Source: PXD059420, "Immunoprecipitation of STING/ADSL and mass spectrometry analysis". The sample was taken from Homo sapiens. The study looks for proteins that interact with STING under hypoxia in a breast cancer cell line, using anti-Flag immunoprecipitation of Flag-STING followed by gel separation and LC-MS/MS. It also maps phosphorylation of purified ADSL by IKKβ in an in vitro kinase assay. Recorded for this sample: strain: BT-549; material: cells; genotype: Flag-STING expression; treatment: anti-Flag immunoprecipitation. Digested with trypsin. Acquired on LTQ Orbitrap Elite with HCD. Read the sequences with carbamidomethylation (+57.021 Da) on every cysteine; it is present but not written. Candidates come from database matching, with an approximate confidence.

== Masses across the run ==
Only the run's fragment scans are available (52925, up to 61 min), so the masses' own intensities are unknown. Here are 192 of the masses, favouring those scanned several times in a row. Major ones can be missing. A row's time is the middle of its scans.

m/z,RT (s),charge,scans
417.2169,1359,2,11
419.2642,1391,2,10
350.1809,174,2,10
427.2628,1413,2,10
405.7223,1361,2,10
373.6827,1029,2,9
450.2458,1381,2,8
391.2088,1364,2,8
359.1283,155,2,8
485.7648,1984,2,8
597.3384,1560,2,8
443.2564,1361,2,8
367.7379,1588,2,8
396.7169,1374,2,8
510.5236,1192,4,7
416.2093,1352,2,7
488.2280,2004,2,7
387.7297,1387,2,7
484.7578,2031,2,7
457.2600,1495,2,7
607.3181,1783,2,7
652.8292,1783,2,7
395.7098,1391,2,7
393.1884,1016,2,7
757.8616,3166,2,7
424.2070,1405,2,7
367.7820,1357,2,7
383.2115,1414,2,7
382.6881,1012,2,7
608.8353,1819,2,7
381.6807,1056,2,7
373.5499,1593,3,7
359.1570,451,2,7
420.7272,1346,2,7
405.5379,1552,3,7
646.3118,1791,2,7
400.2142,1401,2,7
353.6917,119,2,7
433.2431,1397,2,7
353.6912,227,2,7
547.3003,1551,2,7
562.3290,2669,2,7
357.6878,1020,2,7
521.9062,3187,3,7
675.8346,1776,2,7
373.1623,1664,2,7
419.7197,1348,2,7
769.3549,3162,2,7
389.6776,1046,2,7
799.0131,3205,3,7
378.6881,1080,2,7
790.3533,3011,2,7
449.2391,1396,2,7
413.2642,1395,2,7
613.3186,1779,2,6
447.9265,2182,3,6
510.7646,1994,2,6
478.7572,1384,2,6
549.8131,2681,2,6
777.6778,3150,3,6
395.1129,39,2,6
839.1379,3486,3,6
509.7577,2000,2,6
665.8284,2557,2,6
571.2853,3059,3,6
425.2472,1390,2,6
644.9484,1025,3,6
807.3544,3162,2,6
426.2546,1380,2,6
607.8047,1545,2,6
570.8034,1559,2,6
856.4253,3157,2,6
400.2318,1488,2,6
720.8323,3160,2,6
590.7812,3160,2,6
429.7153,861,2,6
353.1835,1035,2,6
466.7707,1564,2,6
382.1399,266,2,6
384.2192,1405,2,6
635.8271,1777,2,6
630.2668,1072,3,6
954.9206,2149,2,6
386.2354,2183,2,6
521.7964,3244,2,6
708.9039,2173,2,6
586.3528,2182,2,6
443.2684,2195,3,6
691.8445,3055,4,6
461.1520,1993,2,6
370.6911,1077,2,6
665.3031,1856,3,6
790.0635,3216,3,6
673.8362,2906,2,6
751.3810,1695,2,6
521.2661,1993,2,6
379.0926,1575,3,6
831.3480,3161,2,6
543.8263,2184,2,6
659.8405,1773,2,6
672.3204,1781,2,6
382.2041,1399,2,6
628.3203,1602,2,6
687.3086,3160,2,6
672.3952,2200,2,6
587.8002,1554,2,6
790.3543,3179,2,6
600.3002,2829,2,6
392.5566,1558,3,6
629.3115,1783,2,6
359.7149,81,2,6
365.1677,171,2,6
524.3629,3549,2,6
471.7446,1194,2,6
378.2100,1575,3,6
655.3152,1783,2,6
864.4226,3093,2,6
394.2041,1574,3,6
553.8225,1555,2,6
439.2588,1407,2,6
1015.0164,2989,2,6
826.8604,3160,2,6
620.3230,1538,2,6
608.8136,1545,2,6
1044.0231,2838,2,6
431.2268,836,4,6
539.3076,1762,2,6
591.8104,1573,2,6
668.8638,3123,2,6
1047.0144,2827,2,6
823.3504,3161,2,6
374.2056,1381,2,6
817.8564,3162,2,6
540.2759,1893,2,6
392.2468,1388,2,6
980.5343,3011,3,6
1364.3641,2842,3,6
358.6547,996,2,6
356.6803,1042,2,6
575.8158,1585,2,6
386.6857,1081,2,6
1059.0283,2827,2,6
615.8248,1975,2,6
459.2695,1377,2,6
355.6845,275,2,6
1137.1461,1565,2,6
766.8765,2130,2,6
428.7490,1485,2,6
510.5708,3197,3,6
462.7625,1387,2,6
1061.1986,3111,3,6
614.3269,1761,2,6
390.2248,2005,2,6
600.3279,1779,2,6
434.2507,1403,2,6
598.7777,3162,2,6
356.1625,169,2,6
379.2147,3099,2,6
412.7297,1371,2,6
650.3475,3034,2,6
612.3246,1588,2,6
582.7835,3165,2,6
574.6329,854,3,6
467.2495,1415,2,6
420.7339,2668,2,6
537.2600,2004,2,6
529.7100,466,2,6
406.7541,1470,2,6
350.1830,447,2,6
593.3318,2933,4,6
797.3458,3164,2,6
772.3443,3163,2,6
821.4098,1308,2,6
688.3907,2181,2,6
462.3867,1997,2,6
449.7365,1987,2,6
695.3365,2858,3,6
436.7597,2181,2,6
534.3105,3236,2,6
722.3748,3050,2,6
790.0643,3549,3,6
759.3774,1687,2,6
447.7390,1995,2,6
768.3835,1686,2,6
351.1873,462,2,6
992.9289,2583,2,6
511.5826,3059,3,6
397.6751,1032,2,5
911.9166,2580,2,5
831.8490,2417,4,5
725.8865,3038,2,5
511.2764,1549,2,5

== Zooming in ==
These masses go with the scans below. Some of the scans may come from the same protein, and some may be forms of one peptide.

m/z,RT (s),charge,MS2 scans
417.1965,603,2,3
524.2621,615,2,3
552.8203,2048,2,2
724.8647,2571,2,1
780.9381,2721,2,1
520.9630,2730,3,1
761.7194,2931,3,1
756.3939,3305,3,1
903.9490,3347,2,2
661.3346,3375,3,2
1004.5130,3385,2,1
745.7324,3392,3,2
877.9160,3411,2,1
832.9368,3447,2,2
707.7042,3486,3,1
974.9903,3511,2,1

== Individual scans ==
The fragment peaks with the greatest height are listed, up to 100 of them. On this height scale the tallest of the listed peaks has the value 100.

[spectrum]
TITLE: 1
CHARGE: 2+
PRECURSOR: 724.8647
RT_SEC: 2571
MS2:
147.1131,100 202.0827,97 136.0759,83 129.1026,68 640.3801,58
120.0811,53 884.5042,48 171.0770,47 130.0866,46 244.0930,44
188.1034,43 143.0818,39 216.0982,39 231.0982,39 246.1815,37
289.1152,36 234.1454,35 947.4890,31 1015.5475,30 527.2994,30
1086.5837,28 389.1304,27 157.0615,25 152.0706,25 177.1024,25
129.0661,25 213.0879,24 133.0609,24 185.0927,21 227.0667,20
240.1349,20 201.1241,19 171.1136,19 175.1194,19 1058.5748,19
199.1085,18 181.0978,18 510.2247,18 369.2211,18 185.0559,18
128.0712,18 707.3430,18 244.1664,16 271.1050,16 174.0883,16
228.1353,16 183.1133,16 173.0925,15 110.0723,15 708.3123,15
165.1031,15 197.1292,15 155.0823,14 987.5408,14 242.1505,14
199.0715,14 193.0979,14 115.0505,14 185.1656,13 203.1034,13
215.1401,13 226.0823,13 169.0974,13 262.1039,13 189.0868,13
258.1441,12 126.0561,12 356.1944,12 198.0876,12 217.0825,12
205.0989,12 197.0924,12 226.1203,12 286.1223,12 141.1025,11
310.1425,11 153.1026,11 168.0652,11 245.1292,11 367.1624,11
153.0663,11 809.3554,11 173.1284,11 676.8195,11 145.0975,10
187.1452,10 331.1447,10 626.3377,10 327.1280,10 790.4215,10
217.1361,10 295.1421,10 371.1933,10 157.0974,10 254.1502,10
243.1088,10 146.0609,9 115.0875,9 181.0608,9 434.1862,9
Fragment annotation:
115.0505 y(1)-H2O
120.0811 imm F
133.0609 y(1)
244.0930 y(2)-H2O
262.1039 y(2)
369.2211 b(6) 2+
434.1862 y(4)
527.2994 b(4)
640.3801 b(5)
809.3554 y(7)
884.5042 b(7)
1015.5475 b(8)
1086.5837 b(9)
Candidates:
1. IRQELPFMATEN (confidence 99%)

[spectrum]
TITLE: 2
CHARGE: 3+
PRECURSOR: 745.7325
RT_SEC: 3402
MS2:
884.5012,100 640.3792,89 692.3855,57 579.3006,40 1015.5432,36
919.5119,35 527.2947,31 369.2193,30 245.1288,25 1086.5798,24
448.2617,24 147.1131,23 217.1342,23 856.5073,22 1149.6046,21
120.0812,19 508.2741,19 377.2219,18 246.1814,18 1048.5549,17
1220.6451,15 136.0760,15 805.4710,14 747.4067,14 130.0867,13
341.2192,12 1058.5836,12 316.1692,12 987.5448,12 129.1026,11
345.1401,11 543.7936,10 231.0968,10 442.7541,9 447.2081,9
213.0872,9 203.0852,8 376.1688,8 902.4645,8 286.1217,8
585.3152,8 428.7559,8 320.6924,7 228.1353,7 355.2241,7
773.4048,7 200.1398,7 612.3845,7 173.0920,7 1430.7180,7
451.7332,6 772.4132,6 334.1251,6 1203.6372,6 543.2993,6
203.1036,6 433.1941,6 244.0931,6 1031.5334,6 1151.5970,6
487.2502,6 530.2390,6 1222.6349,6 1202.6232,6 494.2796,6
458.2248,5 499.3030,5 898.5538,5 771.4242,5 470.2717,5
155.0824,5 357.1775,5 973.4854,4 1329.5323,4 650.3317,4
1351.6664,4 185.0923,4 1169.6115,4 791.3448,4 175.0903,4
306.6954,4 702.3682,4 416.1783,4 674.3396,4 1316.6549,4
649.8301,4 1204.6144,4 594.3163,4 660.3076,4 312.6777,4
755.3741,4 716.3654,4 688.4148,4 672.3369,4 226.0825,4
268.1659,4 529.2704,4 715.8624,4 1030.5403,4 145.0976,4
Relative to scan 1, this peptide measures about 786.46 Da heavier. Shared peaks include that scan's b(4), b(5), b(6) 2+, b(7), b(8) and b(9). Moved by the same mass: that scan's y(1) to 919.5119 (y(8) here), y(2) to 1048.5549 (y(9) here), y(4) to 1220.6451 (y(11) here).
Fragment annotation:
120.0812 imm F
129.1026 y(1)-H2O
130.0867 y(1)-NH3
145.0976 int(AT-CO)
147.1131 y(1)
155.0824 int(AT-H2O)
173.0920 int(AT)
175.0903 int(MA-CO)
200.1398 int(NI-CO)
203.0852 int(MA)
203.1036 int(TE-CO)
213.0872 int(TE-H2O)
217.1342 int(PF-CO)
226.0825 int(EN-H2O)
228.1353 int(NI)
231.0968 int(TE)
244.0931 int(EN)
245.1288 int(PF)
246.1814 y(2)
316.1692 int(IMA)
320.6924 b(5) 2+
334.1251 int(MAM)
341.2192 int(NII)
345.1401 int(TEN)
357.1775 int(ENI)
369.2193 b(6) 2+
376.1688 int(PFM)
377.2219 y(3)
416.1783 int(ATEN)
433.1941 int(MAMV)
442.7541 b(7) 2+
447.2081 int(PFMA)
448.2617 y(4)
458.2248 int(TENI)
499.3030 a(4)
508.2741 b(8) 2+
527.2947 b(4)
543.7936 b(9) 2+
579.3006 y(5)
585.3152 b(10)-H2O 2+
594.3163 b(10) 2+
612.3845 a(5)
640.3792 b(5)
649.8301 b(11)-H2O 2+
650.3317 b(11)-NH3 2+
692.3855 y(6)
715.8624 b(12) 2+
716.3654 b(12) 2+ 13C
805.4710 y(7)
856.5073 a(7)
884.5012 b(7)
919.5119 y(8)
987.5448 a(8)
1015.5432 b(8)
1030.5403 y(9)-H2O
1031.5334 y(9)-NH3
1048.5549 y(9)
1058.5836 a(9)
1086.5798 b(9)
1149.6046 y(10)
1169.6115 b(10)-H2O
1202.6232 y(11)-H2O
1220.6451 y(11)
1430.7180 b(12)
Candidates:
1. IRQELPFMATENIIMAMVK (confidence 99%)

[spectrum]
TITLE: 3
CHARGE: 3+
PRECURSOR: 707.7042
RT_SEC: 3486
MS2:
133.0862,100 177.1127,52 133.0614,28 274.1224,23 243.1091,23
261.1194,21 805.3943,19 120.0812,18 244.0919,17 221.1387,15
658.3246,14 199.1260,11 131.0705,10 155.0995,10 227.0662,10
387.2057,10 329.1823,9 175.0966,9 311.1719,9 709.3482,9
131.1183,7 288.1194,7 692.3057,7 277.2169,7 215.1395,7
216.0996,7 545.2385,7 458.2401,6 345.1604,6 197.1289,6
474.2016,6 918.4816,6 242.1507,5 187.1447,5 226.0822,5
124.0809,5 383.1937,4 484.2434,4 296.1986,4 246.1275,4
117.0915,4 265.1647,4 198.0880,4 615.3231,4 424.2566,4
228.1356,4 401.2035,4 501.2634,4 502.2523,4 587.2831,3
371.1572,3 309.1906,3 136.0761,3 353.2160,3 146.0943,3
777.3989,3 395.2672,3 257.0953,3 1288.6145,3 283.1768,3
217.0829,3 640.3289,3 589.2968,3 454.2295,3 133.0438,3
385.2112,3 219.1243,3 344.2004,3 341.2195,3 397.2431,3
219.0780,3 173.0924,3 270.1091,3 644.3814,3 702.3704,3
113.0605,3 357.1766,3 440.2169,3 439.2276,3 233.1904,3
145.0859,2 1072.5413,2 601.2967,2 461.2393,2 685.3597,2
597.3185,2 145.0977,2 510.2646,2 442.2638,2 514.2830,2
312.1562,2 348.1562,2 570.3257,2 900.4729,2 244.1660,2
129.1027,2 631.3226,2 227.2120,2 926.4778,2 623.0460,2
Fragment annotation:
120.0812 imm F
133.0438 imm C(cam)
133.0614 y(1)
243.1091 y(2)-H2O
244.0919 y(2)-NH3
246.1275 a(2)
261.1194 y(2)
270.1091 int(TAD-H2O)
274.1224 b(2)
288.1194 int(TAD)
311.1719 int(LNT-H2O)
329.1823 int(LNT)
341.2195 int(ILN)
345.1604 int(CLA)
348.1562 int(EAF)
357.1766 y(3)-NH3
385.2112 int(LAEA)
387.2057 b(3)
401.2035 int(LTAD)
442.2638 int(TILN)
458.2401 b(4)
461.2393 int(EAFL)
474.2016 int(CLAE)
587.2831 b(5)
589.2968 y(5)
658.3246 b(6)
685.3597 y(6)-NH3
702.3704 y(6)
777.3989 a(7)
805.3943 b(7)
900.4729 b(8)-H2O
918.4816 b(8)
1072.5413 b(10)-H2O
1288.6145 b(12)-H2O
Candidates:
1. ICLAEAFLTADTILNTLQN (confidence 99%)

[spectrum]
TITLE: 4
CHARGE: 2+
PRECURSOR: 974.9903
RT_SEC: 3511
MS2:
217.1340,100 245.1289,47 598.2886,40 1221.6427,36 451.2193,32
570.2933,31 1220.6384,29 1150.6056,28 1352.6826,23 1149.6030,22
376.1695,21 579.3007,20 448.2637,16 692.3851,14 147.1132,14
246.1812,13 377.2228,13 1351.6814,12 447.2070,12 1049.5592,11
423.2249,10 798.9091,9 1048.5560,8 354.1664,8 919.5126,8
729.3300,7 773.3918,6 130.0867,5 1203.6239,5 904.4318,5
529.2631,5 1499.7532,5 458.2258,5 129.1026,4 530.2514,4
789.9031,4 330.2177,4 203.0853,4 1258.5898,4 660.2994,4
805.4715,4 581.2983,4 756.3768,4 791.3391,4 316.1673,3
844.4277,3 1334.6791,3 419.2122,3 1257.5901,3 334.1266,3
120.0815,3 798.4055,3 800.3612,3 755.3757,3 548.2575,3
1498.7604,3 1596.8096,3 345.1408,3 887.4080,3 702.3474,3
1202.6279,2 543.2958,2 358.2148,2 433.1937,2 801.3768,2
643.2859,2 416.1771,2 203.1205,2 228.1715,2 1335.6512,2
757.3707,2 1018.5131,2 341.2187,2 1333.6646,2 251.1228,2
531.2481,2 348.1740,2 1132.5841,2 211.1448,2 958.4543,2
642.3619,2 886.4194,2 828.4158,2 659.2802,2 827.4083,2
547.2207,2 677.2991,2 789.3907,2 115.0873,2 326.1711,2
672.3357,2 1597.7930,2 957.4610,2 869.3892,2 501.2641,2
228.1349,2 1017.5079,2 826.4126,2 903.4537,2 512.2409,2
Compared with scan 2, this peptide measures about 286.21 Da lighter. The peaks in common include that scan's y(4), y(5), y(6), y(7), y(8), y(9), y(10) and y(11). Moved by the same mass: that scan's b(5) to 354.1664 (b(3) here), b(7) to 598.2886 (b(5) here), b(8) to 729.3300 (b(6) here), b(9) to 800.3612 (b(7) here).
Fragment annotation:
120.0815 imm F
129.1026 y(1)-H2O
130.0867 y(1)-NH3
147.1132 y(1)
228.1715 y(2)-H2O
246.1812 y(2)
316.1673 int(IMA)
326.1711 a(3)
334.1266 int(MAM)
341.2187 int(NII)
345.1408 int(TEN)
354.1664 b(3)
358.2148 int(LPF)
376.1695 int(PFM)
377.2228 y(3)
416.1771 int(ATEN)
423.2249 a(4)
433.1937 int(MAMV)
447.2070 int(PFMA)
448.2637 y(4)
451.2193 b(4)
458.2258 int(TENI)
548.2575 int(PFMAT)
570.2933 a(5)
579.3007 y(5)
598.2886 b(5)
677.2991 int(PFMATE)
692.3851 y(6)
729.3300 b(6)
798.4055 y(14) 2+
800.3612 b(7)
805.4715 y(7)
919.5126 y(8)
1048.5560 y(9)
1049.5592 y(9) 13C
1132.5841 y(10)-NH3
1149.6030 y(10)
1150.6056 y(10) 13C
1202.6279 y(11)-H2O
1203.6239 y(11)-NH3
1220.6384 y(11)
1221.6427 y(11) 13C
1257.5901 b(11)
1258.5898 b(11) 13C
1333.6646 y(12)-H2O
1334.6791 y(12)-H2O 13C
1351.6814 y(12)
1498.7604 y(13)
1499.7532 y(13) 13C
Candidates:
1. [-17.0265]-QELPFMATENIIMAMVK (confidence 99%)

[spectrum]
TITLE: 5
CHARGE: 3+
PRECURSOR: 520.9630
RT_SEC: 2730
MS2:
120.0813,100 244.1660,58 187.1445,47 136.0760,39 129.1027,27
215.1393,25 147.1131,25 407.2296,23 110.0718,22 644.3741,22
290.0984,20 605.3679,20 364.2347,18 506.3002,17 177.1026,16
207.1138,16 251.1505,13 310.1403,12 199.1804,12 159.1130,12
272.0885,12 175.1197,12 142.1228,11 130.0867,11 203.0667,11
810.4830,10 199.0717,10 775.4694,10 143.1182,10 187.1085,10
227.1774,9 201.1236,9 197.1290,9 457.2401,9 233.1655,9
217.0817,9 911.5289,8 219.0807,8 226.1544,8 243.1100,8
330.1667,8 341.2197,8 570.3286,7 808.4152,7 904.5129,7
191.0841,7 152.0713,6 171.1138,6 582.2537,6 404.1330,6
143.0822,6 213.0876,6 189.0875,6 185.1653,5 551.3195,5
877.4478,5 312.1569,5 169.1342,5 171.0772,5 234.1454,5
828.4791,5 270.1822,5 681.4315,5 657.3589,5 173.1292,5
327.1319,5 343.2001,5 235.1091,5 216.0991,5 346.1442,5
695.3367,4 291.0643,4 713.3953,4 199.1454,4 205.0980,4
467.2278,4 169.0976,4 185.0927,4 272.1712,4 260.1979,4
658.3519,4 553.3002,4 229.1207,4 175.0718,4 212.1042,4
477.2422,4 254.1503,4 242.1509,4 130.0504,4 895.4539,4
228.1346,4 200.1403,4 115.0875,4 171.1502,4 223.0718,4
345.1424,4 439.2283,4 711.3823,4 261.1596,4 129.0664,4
Fragment annotation:
129.1027 y(1)-H2O
130.0867 y(1)-NH3
136.0760 imm Y
147.1131 y(1)
187.1445 a(2)
197.1290 b(2)-H2O
215.1393 b(2)
226.1544 y(2)-H2O
244.1660 y(2)
270.1822 int(GLV)
312.1569 int(ISE-H2O)
330.1667 int(ISE)
343.2001 b(3)
407.2296 y(3)
439.2283 b(4)-H2O
457.2401 b(4)
506.3002 y(4)
553.3002 b(5)-NH3
570.3286 b(5)
605.3679 y(5)
657.3589 b(6)
775.4694 y(7)
904.5129 y(8)
Candidates:
1. TLQNISEGLVVYPK (confidence 99%)

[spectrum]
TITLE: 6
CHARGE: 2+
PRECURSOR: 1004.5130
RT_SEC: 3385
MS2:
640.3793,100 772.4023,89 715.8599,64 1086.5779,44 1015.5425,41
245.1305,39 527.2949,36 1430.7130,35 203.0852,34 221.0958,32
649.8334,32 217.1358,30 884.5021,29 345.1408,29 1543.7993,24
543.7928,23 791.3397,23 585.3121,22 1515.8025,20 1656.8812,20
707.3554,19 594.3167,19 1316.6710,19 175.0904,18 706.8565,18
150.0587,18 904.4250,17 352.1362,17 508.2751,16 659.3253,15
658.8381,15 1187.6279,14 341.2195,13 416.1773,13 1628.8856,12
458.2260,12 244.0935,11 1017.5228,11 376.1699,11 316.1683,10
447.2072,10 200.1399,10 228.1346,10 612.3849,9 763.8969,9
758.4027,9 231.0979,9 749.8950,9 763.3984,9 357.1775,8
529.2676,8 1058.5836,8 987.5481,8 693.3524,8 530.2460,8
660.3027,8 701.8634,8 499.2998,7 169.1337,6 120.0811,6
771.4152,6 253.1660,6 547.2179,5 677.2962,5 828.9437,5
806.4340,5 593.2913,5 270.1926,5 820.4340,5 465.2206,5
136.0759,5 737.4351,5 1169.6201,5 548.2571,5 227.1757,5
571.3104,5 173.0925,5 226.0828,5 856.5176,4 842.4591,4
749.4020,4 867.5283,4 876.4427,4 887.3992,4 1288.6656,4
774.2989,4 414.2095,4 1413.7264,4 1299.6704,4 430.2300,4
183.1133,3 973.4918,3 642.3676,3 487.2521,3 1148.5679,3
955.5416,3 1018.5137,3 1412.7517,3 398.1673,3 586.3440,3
Against scan 2, this peptide measures about 227.16 Da lighter. The peaks in common include that scan's b(7), b(8), b(8) 2+, b(9), b(9) 2+, b(10) 2+, b(12) and b(12) 2+. Shifted by that mass: that scan's y(3) to 150.0587 (y(1) here), y(4) to 221.0958 (y(2) here), y(5) to 352.1362 (y(3) here), y(6) to 465.2206 (y(4) here).
Fragment annotation:
120.0811 imm F
150.0587 y(1)
173.0925 int(AT)
200.1399 int(NI-CO)
203.0852 y(2)-H2O
217.1358 int(PF-CO)
221.0958 y(2)
226.0828 int(EN-H2O)
227.1757 int(II)
228.1346 int(NI)
231.0979 int(TE)
244.0935 int(EN)
245.1305 int(PF)
253.1660 b(2)-NH3
270.1926 b(2)
316.1683 int(IMA)
341.2195 int(NII)
345.1408 int(TEN)
352.1362 y(3)
357.1775 int(ENI)
376.1699 int(PFM)
414.2095 int(RQE)
416.1773 int(ATEN)
447.2072 y(4)-H2O
458.2260 int(TENI)
465.2206 y(4)
499.2998 a(4)
508.2751 b(8) 2+
527.2949 b(4)
543.7928 b(9) 2+
548.2571 int(PFMAT)
585.3121 b(10)-H2O 2+
594.3167 b(10) 2+
612.3849 a(5)
640.3793 b(5)
649.8334 b(11)-H2O 2+
658.8381 b(11) 2+
677.2962 int(PFMATE)
706.8565 b(12)-H2O 2+
707.3554 b(12)-H2O 2+ 13C
715.8599 b(12) 2+
737.4351 b(6)
763.3984 b(13)-H2O 2+
763.8969 b(13)-H2O 2+ 13C
772.4023 b(13) 2+
820.4340 b(14)-NH3 2+
828.9437 b(14) 2+
884.5021 b(7)
904.4250 y(8)-H2O
987.5481 a(8)
1015.5425 b(8)
1058.5836 a(9)
1086.5779 b(9)
1169.6201 b(10)-H2O
1187.6279 b(10)
1316.6710 b(11)
1430.7130 b(12)
1515.8025 a(13)
1543.7993 b(13)
1628.8856 a(14)
1656.8812 b(14)
Candidates:
1. IRQELPFMATENIIMAM (confidence 99%)

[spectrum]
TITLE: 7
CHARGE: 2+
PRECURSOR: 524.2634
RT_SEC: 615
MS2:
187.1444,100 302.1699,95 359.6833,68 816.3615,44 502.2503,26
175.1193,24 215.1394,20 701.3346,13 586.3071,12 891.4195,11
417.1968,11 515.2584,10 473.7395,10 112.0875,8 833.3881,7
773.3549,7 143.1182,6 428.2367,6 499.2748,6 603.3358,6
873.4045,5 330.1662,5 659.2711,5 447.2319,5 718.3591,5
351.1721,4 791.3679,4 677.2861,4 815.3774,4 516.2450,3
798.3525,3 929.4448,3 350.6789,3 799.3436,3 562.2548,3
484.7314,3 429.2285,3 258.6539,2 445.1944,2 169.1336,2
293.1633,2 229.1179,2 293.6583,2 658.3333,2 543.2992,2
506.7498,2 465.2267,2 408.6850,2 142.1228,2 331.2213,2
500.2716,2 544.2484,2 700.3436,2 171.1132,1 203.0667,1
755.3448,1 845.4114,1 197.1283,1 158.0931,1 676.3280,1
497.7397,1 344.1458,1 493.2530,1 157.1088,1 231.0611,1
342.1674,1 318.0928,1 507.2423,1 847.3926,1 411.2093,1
Fragment annotation:
112.0875 imm R-NH3
157.1088 y(1)-H2O
158.0931 y(1)-NH3
175.1193 y(1)
187.1444 a(2)
197.1283 b(2)-H2O
203.0667 int(DS)
215.1394 b(2)
229.1179 int(LD)
231.0611 int(DD)
258.6539 y(4) 2+
293.1633 y(5)-H2O 2+
293.6583 y(5)-NH3 2+
302.1699 y(5) 2+
318.0928 int(DDS)
330.1662 b(3)
331.2213 y(2)
344.1458 int(LDD)
350.6789 y(6)-H2O 2+
351.1721 y(6)-NH3 2+
359.6833 y(6) 2+
408.6850 y(7)-NH3 2+
417.1968 y(7) 2+
428.2367 y(3)-NH3
445.1944 b(4)
465.2267 y(8)-NH3 2+
473.7395 y(8) 2+
499.2748 y(4)-NH3
515.2584 precursor-H2O 2+
586.3071 y(5)-NH3
603.3358 y(5)
700.3436 y(6)-H2O
701.3346 y(6)-NH3
718.3591 y(6)
815.3774 y(7)-H2O
816.3615 y(7)-NH3
833.3881 y(7)
845.4114 a(8)
873.4045 b(8)
929.4448 y(8)-NH3
Candidates:
1. TLDDSANRR (confidence 99%)

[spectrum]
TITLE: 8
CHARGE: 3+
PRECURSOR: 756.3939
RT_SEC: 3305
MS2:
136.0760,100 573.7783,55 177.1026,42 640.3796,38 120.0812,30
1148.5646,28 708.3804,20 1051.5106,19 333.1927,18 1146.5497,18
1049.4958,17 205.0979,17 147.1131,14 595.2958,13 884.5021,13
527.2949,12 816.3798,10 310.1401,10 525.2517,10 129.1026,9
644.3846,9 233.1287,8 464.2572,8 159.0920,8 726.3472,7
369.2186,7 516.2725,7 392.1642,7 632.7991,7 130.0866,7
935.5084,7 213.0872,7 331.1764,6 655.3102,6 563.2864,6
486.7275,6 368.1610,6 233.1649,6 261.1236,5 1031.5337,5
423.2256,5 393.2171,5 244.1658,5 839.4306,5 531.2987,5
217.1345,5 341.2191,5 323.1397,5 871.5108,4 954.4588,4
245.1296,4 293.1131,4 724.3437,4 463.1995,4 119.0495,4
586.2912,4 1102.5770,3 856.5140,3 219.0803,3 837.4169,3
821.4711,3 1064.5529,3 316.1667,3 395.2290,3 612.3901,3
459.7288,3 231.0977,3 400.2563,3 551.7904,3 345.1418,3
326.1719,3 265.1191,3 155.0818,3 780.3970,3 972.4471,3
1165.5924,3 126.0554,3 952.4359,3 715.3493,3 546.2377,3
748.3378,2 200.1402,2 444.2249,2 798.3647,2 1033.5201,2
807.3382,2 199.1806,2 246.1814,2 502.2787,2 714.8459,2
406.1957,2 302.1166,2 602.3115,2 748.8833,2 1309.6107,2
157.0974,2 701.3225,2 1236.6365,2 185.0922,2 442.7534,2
Relative to scan 2, this peptide measures about 31.98 Da heavier. Recurring here: scan 2's b(4), b(5), b(6) 2+, b(7), b(7) 2+, y(1) and y(2).
Fragment annotation:
120.0812 imm F
129.1026 y(1)-H2O
130.0866 y(1)-NH3
147.1131 y(1)
246.1814 y(2)
341.2191 int(NII)
345.1418 int(TEN)
369.2186 b(6) 2+
392.1642 int(PFM[+15.9949])
393.2171 y(3)
400.2563 y(4)-CH4SO
442.7534 b(7) 2+
463.1995 int(PFM[+15.9949]A)
464.2572 y(4)
516.2725 b(8) 2+
527.2949 b(4)
531.2987 y(5)-CH4SO
551.7904 b(9) 2+
595.2958 y(5)
602.3115 b(10) 2+
640.3796 b(5)
644.3846 y(6)-CH4SO
708.3804 y(6)
714.8459 b(12)-H2O 2+
715.3493 b(12)-NH3 2+
780.3970 b(13) 2+
821.4711 y(7)
871.5108 y(8)-CH4SO
884.5021 b(7)
935.5084 y(8)
1031.5337 b(8)
1064.5529 y(9)
1102.5770 b(9)
1148.5646 y(10)-NH3
1165.5924 y(10)
1236.6365 y(11)
Candidates:
1. IRQELPFM[+15.9949]ATENIIMAM[+15.9949]VK (confidence 99%)

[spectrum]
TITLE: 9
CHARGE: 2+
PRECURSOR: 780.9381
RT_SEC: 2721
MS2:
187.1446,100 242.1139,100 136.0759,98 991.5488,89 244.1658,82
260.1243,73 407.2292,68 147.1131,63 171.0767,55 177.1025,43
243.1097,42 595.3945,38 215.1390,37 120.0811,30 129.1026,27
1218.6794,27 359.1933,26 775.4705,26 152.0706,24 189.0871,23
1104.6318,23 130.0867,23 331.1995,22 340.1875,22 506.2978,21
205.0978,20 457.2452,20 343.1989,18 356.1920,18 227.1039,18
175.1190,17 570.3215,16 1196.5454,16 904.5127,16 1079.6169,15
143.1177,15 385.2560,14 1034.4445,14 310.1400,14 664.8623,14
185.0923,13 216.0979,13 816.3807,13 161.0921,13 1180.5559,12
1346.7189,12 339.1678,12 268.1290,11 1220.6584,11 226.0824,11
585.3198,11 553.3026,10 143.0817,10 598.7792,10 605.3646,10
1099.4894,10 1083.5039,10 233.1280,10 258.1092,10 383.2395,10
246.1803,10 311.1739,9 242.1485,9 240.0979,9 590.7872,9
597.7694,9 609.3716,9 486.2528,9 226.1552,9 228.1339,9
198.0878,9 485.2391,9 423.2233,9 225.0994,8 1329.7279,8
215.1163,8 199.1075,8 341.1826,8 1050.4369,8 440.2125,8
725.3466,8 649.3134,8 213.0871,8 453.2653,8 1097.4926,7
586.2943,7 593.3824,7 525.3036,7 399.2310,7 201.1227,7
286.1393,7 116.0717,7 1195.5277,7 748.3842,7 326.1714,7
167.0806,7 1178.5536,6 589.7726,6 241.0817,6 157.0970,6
The same neutral mass as scan 5, at another charge and at about the same time. Recurring here: scan 5's b(5), y(1), y(2), y(3), y(4), y(5), y(7) and y(8).
Fragment annotation:
129.1026 y(1)-H2O
130.0867 y(1)-NH3
136.0759 imm Y
147.1131 y(1)
187.1446 a(2)
201.1227 int(IS)
215.1163 int(QN-CO)
215.1390 b(2)
226.1552 y(2)-H2O
228.1339 int(NI)
242.1485 int(LQ)
243.1097 int(QN)
244.1658 y(2)
326.1714 b(3)-NH3
343.1989 b(3)
356.1920 int(LQN)
407.2292 y(3)
440.2125 b(4)-NH3
457.2452 b(4)
506.2978 y(4)
553.3026 b(5)-NH3
570.3215 b(5)
605.3646 y(5)
664.8623 y(12)-H2O 2+
775.4705 y(7)
904.5127 y(8)
991.5488 y(9)
1104.6318 y(10)
1218.6794 y(11)
1346.7189 y(12)
Candidates:
1. TLQNISEGLVVYPK (confidence 99%)

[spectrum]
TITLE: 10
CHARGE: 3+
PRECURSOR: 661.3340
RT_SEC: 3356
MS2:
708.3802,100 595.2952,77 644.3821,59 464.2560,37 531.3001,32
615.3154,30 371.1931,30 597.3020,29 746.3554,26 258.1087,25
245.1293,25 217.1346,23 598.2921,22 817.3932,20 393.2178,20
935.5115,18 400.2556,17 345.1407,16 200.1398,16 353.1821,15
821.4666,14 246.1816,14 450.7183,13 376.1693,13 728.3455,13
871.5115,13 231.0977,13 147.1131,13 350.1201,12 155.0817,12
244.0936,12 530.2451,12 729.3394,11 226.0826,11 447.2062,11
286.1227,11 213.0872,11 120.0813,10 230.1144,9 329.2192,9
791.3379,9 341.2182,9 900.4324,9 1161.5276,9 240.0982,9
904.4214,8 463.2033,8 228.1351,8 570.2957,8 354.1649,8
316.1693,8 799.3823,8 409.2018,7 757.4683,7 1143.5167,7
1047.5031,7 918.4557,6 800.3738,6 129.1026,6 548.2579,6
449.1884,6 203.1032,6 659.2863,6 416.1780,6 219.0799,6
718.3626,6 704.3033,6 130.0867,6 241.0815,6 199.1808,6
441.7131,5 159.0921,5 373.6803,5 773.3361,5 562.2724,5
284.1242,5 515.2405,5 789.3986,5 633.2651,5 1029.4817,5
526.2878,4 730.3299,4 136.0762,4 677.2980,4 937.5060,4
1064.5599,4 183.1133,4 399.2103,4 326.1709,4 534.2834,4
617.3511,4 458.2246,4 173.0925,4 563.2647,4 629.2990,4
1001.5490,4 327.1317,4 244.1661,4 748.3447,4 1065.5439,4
Compared with scan 8, this peptide measures about 285.18 Da lighter. Shared peaks include scan 8's y(2), y(3), y(4), y(5), y(6), y(7), y(8) and y(9). Moved by the same mass: scan 8's b(8) to 746.3554 (b(6) here), b(9) to 817.3932 (b(7) here).
Fragment annotation:
120.0813 imm F
129.1026 y(1)-H2O
130.0867 y(1)-NH3
147.1131 y(1)
155.0817 int(AT-H2O)
173.0925 int(AT)
200.1398 int(NI-CO)
203.1032 int(TE-CO)
213.0872 int(TE-H2O)
217.1346 int(PF-CO)
219.0799 int(AM[+15.9949])
226.0826 int(EN-H2O)
228.1351 int(NI)
230.1144 a(2)
231.0977 int(TE)
240.0982 b(2)-H2O
241.0815 b(2)-NH3
244.0936 int(EN)
245.1293 int(PF)
246.1816 y(2)
258.1087 b(2)
316.1693 int(IMA)
327.1317 int(TEN-H2O)
329.2192 y(3)-CH4SO
341.2182 int(NII)
345.1407 int(TEN)
350.1201 int(MAM[+15.9949])
353.1821 b(3)-H2O
354.1649 b(3)-NH3
371.1931 b(3)
376.1693 int(PFM)
393.2178 y(3)
400.2556 y(4)-CH4SO
416.1780 int(ATEN)
447.2062 int(PFMA)
449.1884 int(MAM[+15.9949]V)
458.2246 int(TENI)
463.2033 int(IMAM[+15.9949])
464.2560 y(4)
531.3001 y(5)-CH4SO
548.2579 int(PFMAT)
595.2952 y(5)
597.3020 b(5)-H2O
598.2921 b(5)-NH3
615.3154 b(5)
644.3821 y(6)-CH4SO
677.2980 int(PFMATE)
708.3802 y(6)
718.3626 a(6)
728.3455 b(6)-H2O
746.3554 b(6)
757.4683 y(7)-CH4SO
789.3986 a(7)
799.3823 b(7)-H2O
800.3738 b(7)-NH3
817.3932 b(7)
821.4666 y(7)
871.5115 y(8)-CH4SO
900.4324 b(8)-H2O
935.5115 y(8)
1029.4817 b(9)-H2O
1064.5599 y(9)
1143.5167 b(10)-H2O
1161.5276 b(10)
Candidates:
1. QELPFMATENIIMAM[+15.9949]VK (confidence 99%)

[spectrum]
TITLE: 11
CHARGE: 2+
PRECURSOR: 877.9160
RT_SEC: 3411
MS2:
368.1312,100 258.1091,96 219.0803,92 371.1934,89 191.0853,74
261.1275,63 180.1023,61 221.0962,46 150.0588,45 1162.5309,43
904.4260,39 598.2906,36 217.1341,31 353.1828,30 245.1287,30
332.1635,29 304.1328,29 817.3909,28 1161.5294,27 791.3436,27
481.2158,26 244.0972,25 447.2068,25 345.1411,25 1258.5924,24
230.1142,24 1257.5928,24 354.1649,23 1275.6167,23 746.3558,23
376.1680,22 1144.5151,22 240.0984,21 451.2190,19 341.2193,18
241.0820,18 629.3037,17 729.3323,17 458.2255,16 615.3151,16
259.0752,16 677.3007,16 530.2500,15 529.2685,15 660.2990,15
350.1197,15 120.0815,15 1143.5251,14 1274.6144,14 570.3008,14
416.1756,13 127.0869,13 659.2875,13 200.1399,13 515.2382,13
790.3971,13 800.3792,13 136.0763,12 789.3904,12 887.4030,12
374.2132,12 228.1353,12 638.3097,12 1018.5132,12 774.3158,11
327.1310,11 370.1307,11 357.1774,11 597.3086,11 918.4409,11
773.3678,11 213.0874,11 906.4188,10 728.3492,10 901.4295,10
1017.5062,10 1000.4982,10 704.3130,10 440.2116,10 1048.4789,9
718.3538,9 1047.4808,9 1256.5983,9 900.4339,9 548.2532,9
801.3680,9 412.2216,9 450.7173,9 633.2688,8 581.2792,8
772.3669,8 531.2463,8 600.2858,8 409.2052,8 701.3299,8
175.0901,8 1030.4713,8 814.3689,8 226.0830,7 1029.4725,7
Against scan 10, the neutral mass is about 227.16 Da lighter. Shared peaks include scan 10's b(2), b(3), b(5), b(6), b(7) and b(10). Moved by the same mass: scan 10's y(5) to 368.1312 (y(3) here), y(6) to 481.2158 (y(4) here).
Fragment annotation:
120.0815 imm F
150.0588 y(1)
191.0853 int(M[+15.9949]A-CO)
200.1399 int(NI-CO)
217.1341 int(PF-CO)
219.0803 int(M[+15.9949]A)
221.0962 y(2)
228.1353 int(NI)
230.1142 a(2)
240.0984 b(2)-H2O
241.0820 b(2)-NH3
245.1287 int(PF)
258.1091 b(2)
261.1275 int(IM[+15.9949])
304.1328 y(3)-CH4SO
327.1310 int(TEN-H2O)
332.1635 int(IM[+15.9949]A)
341.2193 int(NII)
345.1411 int(TEN)
350.1197 y(3)-H2O
353.1828 b(3)-H2O
354.1649 b(3)-NH3
357.1774 int(ENI)
368.1312 y(3)
371.1934 b(3)
374.2132 int(IIM[+15.9949])
376.1680 int(PFM)
416.1756 int(ATEN)
447.2068 int(PFMA)
451.2190 b(4)-NH3
458.2255 int(TENI)
481.2158 y(4)
548.2532 int(PFMAT)
597.3086 b(5)-H2O
598.2906 b(5)-NH3
615.3151 b(5)
677.3007 int(PFMATE)
728.3492 b(6)-H2O
729.3323 b(6)-NH3
746.3558 b(6)
817.3909 b(7)
900.4339 b(8)-H2O
901.4295 b(8)-H2O 13C
918.4409 b(8)
1029.4725 b(9)-H2O
1030.4713 b(9)-H2O 13C
1047.4808 b(9)
1048.4789 b(9) 13C
1143.5251 b(10)-H2O
1161.5294 b(10)
1256.5983 b(11)-H2O
1257.5928 b(11)-NH3
1258.5924 b(11)-NH3 13C
1274.6144 b(11)
Candidates:
1. QELPFMATENIIM[+15.9949]AM (confidence 99%)

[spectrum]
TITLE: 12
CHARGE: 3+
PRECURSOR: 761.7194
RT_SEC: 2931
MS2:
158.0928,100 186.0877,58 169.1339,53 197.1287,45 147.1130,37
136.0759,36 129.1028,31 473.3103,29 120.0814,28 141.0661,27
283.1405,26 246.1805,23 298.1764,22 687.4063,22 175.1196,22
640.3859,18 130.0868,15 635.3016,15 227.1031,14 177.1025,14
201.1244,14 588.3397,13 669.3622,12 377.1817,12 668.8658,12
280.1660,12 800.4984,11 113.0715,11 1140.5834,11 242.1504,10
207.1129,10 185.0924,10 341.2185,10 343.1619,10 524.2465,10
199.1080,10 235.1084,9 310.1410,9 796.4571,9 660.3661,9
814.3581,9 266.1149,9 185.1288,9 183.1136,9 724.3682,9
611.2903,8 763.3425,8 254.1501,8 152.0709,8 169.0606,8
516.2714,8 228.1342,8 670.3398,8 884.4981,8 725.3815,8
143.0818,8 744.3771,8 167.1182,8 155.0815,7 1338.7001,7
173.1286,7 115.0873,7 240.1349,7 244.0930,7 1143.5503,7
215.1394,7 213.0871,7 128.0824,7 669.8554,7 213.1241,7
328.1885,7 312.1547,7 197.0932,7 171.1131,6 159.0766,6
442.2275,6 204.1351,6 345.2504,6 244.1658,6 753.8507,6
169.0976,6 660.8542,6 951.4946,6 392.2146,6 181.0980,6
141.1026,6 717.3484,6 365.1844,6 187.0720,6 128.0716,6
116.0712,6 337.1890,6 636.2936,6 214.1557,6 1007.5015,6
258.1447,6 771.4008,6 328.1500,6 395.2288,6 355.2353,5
Fragment annotation:
120.0814 imm F
129.1028 y(1)-H2O
130.0868 y(1)-NH3
147.1130 y(1)
246.1805 y(2)
516.2714 b(8) 2+
611.2903 y(5)
640.3859 b(5)
724.3682 y(6)
771.4008 b(13)-H2O 2+
884.4981 b(7)
951.4946 y(8)
1007.5015 y(17) 2+
Candidates:
1. IRQELPFM[+15.9949]ATENIIM[+31.9898]AMVK (confidence 25%)
2. IRQELPFM[+15.9949]ATENIIMAM[+31.9898]VK (confidence 10%)
The fragments leave the site open.

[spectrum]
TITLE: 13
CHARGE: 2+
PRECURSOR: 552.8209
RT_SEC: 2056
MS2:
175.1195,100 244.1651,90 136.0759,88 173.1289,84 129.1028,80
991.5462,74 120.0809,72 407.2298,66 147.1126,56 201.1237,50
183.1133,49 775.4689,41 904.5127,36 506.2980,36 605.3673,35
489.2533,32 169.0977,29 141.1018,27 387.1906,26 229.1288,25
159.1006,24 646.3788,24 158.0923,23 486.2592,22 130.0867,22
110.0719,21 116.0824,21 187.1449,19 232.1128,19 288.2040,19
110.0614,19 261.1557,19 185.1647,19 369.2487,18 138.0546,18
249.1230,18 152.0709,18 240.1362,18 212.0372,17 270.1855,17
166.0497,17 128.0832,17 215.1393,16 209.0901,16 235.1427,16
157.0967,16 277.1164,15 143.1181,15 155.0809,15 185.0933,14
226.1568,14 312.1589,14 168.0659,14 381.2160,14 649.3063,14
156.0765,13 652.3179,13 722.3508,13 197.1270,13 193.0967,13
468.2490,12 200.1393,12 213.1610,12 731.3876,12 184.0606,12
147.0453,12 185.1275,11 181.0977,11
Compared with scan 9, this peptide measures about 456.23 Da lighter. Recurring here: scan 9's y(1), y(2), y(3), y(4), y(5), y(7), y(8) and y(9).
Fragment annotation:
129.1028 y(1)-H2O
130.0867 y(1)-NH3
136.0759 imm Y
147.1126 y(1)
173.1289 a(2)
183.1133 b(2)-H2O
185.1647 int(LV-CO)
201.1237 b(2)
213.1610 int(LV)
226.1568 y(2)-H2O
244.1651 y(2)
312.1589 b(3)-H2O
369.2487 int(GLVV)
387.1906 b(4)
407.2298 y(3)
506.2980 y(4)
605.3673 y(5)
775.4689 y(7)
904.5127 y(8)
991.5462 y(9)
Candidates:
1. ISEGLVVYPK (confidence 99%)

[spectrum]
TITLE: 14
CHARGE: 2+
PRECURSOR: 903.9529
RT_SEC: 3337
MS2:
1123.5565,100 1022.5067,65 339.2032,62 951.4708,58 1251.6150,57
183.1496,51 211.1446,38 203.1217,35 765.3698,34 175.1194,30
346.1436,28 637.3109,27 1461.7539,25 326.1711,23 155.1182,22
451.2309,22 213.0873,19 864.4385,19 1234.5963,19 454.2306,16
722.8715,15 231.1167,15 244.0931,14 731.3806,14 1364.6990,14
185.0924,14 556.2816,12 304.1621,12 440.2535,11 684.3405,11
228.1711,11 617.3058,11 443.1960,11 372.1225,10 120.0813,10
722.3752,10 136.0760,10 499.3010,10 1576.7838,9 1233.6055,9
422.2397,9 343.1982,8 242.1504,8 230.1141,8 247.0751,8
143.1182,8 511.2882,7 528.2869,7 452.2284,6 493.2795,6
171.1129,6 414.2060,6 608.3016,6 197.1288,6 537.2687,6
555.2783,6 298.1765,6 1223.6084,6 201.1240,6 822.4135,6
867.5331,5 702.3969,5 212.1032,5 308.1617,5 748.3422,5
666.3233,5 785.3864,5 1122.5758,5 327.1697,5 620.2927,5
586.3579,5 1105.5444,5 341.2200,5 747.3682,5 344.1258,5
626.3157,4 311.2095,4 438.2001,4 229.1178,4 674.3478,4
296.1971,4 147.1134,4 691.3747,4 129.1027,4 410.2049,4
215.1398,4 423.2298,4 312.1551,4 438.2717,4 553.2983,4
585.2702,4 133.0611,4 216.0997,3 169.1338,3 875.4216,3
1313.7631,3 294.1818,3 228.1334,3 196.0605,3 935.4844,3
Fragment annotation:
120.0813 imm F
175.1194 y(1)
183.1496 int(PL-CO)
185.0924 int(DP-CO)
203.1217 a(2)
211.1446 int(PL)
212.1032 int(QT-H2O)
213.0873 int(DP)
228.1334 int(VQ)
230.1141 int(QT)
231.1167 b(2)
242.1504 int(LQ)
247.0751 int(MD)
304.1621 y(2)
326.1711 int(DPL)
339.2032 int(PLQ)
343.1982 int(LQT)
344.1258 int(MDP)
346.1436 b(3)
440.2535 int(PLQT)
443.1960 b(4)
451.2309 y(3)
454.2306 int(DPLQ)
511.2882 int(PLQTA)
528.2869 a(5)
556.2816 b(5)
617.3058 y(10)-H2O 2+
626.3157 y(10) 2+
637.3109 y(4)
666.3233 b(6)-H2O
684.3405 b(6)
722.3752 y(12)-H2O 2+
722.8715 y(12)-NH3 2+
731.3806 y(12) 2+
748.3422 y(5)-NH3
765.3698 y(5)
785.3864 b(7)
864.4385 y(6)
951.4708 y(7)
1022.5067 y(8)
1105.5444 y(9)-H2O
1123.5565 y(9)
1233.6055 y(10)-H2O
1234.5963 y(10)-NH3
1251.6150 y(10)
1364.6990 y(11)
1461.7539 y(12)
1576.7838 y(13)
Candidates:
1. VMDPLQTASVQWFER (confidence 99%)

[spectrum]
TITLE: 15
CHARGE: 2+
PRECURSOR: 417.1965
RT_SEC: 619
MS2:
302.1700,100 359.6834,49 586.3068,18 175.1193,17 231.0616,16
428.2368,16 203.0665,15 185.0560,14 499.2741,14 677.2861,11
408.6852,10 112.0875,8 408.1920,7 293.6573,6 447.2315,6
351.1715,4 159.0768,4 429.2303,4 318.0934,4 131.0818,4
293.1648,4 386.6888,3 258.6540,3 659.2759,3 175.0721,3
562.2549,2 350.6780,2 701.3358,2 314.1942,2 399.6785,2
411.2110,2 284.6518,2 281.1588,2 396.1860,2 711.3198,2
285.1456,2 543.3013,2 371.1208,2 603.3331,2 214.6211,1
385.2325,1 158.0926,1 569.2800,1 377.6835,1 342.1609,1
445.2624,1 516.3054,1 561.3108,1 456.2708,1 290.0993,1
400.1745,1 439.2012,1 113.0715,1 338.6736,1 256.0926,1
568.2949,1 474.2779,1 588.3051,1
Against scan 7, this peptide measures about 214.13 Da lighter. The peaks in common include that scan's y(1), y(4) 2+, y(5), y(5) 2+ and y(6) 2+. Moved by the same mass: scan 7's b(4) to 231.0616 (b(2) here), b(8) to 659.2759 (b(6) here).
Fragment annotation:
112.0875 imm R-NH3
131.0818 int(SA-CO)
158.0926 y(1)-NH3
159.0768 int(SA)
175.1193 y(1)
203.0665 a(2)
231.0616 b(2)
258.6540 y(4) 2+
290.0993 a(3)
293.1648 y(5)-H2O 2+
293.6573 y(5)-NH3 2+
302.1700 y(5) 2+
314.1942 y(2)-NH3
318.0934 b(3)
350.6780 y(6)-H2O 2+
351.1715 y(6)-NH3 2+
359.6834 y(6) 2+
371.1208 b(4)-H2O
408.1920 precursor-H2O 2+
408.6852 precursor-NH3 2+
428.2368 y(3)-NH3
445.2624 y(3)
499.2741 y(4)-NH3
516.3054 y(4)
586.3068 y(5)-NH3
603.3331 y(5)
659.2759 b(6)
701.3358 y(6)-NH3
Candidates:
1. DDSANRR (confidence 98%)

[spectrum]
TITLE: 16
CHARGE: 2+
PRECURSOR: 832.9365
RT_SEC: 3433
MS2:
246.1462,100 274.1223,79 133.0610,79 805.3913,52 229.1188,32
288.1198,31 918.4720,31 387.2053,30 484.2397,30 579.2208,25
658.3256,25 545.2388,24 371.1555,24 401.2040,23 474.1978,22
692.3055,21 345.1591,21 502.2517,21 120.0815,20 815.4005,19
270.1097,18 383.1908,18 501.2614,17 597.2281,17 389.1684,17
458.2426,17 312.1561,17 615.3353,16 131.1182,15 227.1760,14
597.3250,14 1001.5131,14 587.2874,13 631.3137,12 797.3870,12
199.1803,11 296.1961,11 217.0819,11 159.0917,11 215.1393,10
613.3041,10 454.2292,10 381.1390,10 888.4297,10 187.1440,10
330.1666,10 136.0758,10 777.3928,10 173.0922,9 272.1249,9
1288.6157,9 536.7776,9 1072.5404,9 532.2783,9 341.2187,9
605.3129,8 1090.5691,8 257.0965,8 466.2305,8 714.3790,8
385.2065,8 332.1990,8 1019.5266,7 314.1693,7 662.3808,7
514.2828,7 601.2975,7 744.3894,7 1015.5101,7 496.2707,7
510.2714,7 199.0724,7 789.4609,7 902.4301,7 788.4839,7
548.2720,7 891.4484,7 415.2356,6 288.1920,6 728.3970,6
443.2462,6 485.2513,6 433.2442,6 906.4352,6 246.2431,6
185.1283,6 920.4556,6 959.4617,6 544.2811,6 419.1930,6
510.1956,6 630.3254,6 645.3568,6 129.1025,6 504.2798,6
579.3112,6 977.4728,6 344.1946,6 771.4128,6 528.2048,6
Against scan 3, the neutral mass is about 456.23 Da lighter. Recurring here: that scan's b(2), b(3), b(4), b(5), b(6), b(7), b(8) and y(1).
Fragment annotation:
120.0815 imm F
133.0610 y(1)
229.1188 y(2)-NH3
246.1462 y(2)
270.1097 int(TAD-H2O)
272.1249 int(AEA)
274.1223 b(2)
288.1198 int(TAD)
312.1561 int(DTI-H2O)
314.1693 int(LAE)
330.1666 int(DTI)
332.1990 int(AFL)
341.2187 y(3)-H2O
345.1591 int(CLA)
385.2065 int(LAEA)
387.2053 b(3)
389.1684 int(TADT)
401.2040 int(LTAD)
419.1930 int(AEAF)
433.2442 int(AFLT)
443.2462 y(4)-NH3
458.2426 b(4)
587.2874 b(5)
630.3254 a(6)
658.3256 b(6)
777.3928 a(7)
805.3913 b(7)
918.4720 b(8)
1001.5131 b(9)-H2O
1019.5266 b(9)
1072.5404 b(10)-H2O
1090.5691 b(10)
1288.6157 b(12)-H2O
Candidates:
1. ICLAEAFLTADTILN (confidence 99%)

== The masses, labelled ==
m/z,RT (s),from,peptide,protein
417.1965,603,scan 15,DDSANRR,ADSL
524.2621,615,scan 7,TLDDSANRR,ADSL
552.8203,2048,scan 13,ISEGLVVYPK,ADSL
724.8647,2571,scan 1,IRQELPFMATEN,ADSL
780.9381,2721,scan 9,TLQNISEGLVVYPK,ADSL
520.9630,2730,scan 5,TLQNISEGLVVYPK,ADSL
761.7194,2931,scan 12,IRQELPFM[+15.9949]ATENIIM[+31.9898]AMVK (only a guess),"ADSL, if the peptide is right"
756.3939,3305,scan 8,IRQELPFM[+15.9949]ATENIIMAM[+15.9949]VK,ADSL
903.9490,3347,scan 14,VMDPLQTASVQWFER,ADSL
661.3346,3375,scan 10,QELPFMATENIIMAM[+15.9949]VK,ADSL
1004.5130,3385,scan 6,IRQELPFMATENIIMAM,ADSL
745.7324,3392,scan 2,IRQELPFMATENIIMAMVK,ADSL
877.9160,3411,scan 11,QELPFMATENIIM[+15.9949]AM,ADSL
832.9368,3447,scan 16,ICLAEAFLTADTILN,ADSL
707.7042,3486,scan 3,ICLAEAFLTADTILNTLQN,ADSL
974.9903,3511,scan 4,[-17.0265]-QELPFMATENIIMAMVK,ADSL

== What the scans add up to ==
- Scans 1, 2, 3, 4, 5, 6, 7, 8, 9, 10, 11, 13, 14, 15 and 16: 12 peptides of Adenylosuccinate lyase (ADSL, P30566). These scans cover residues 315-367 and 373-391 of its 484 residues. Scan 12 may belong here too.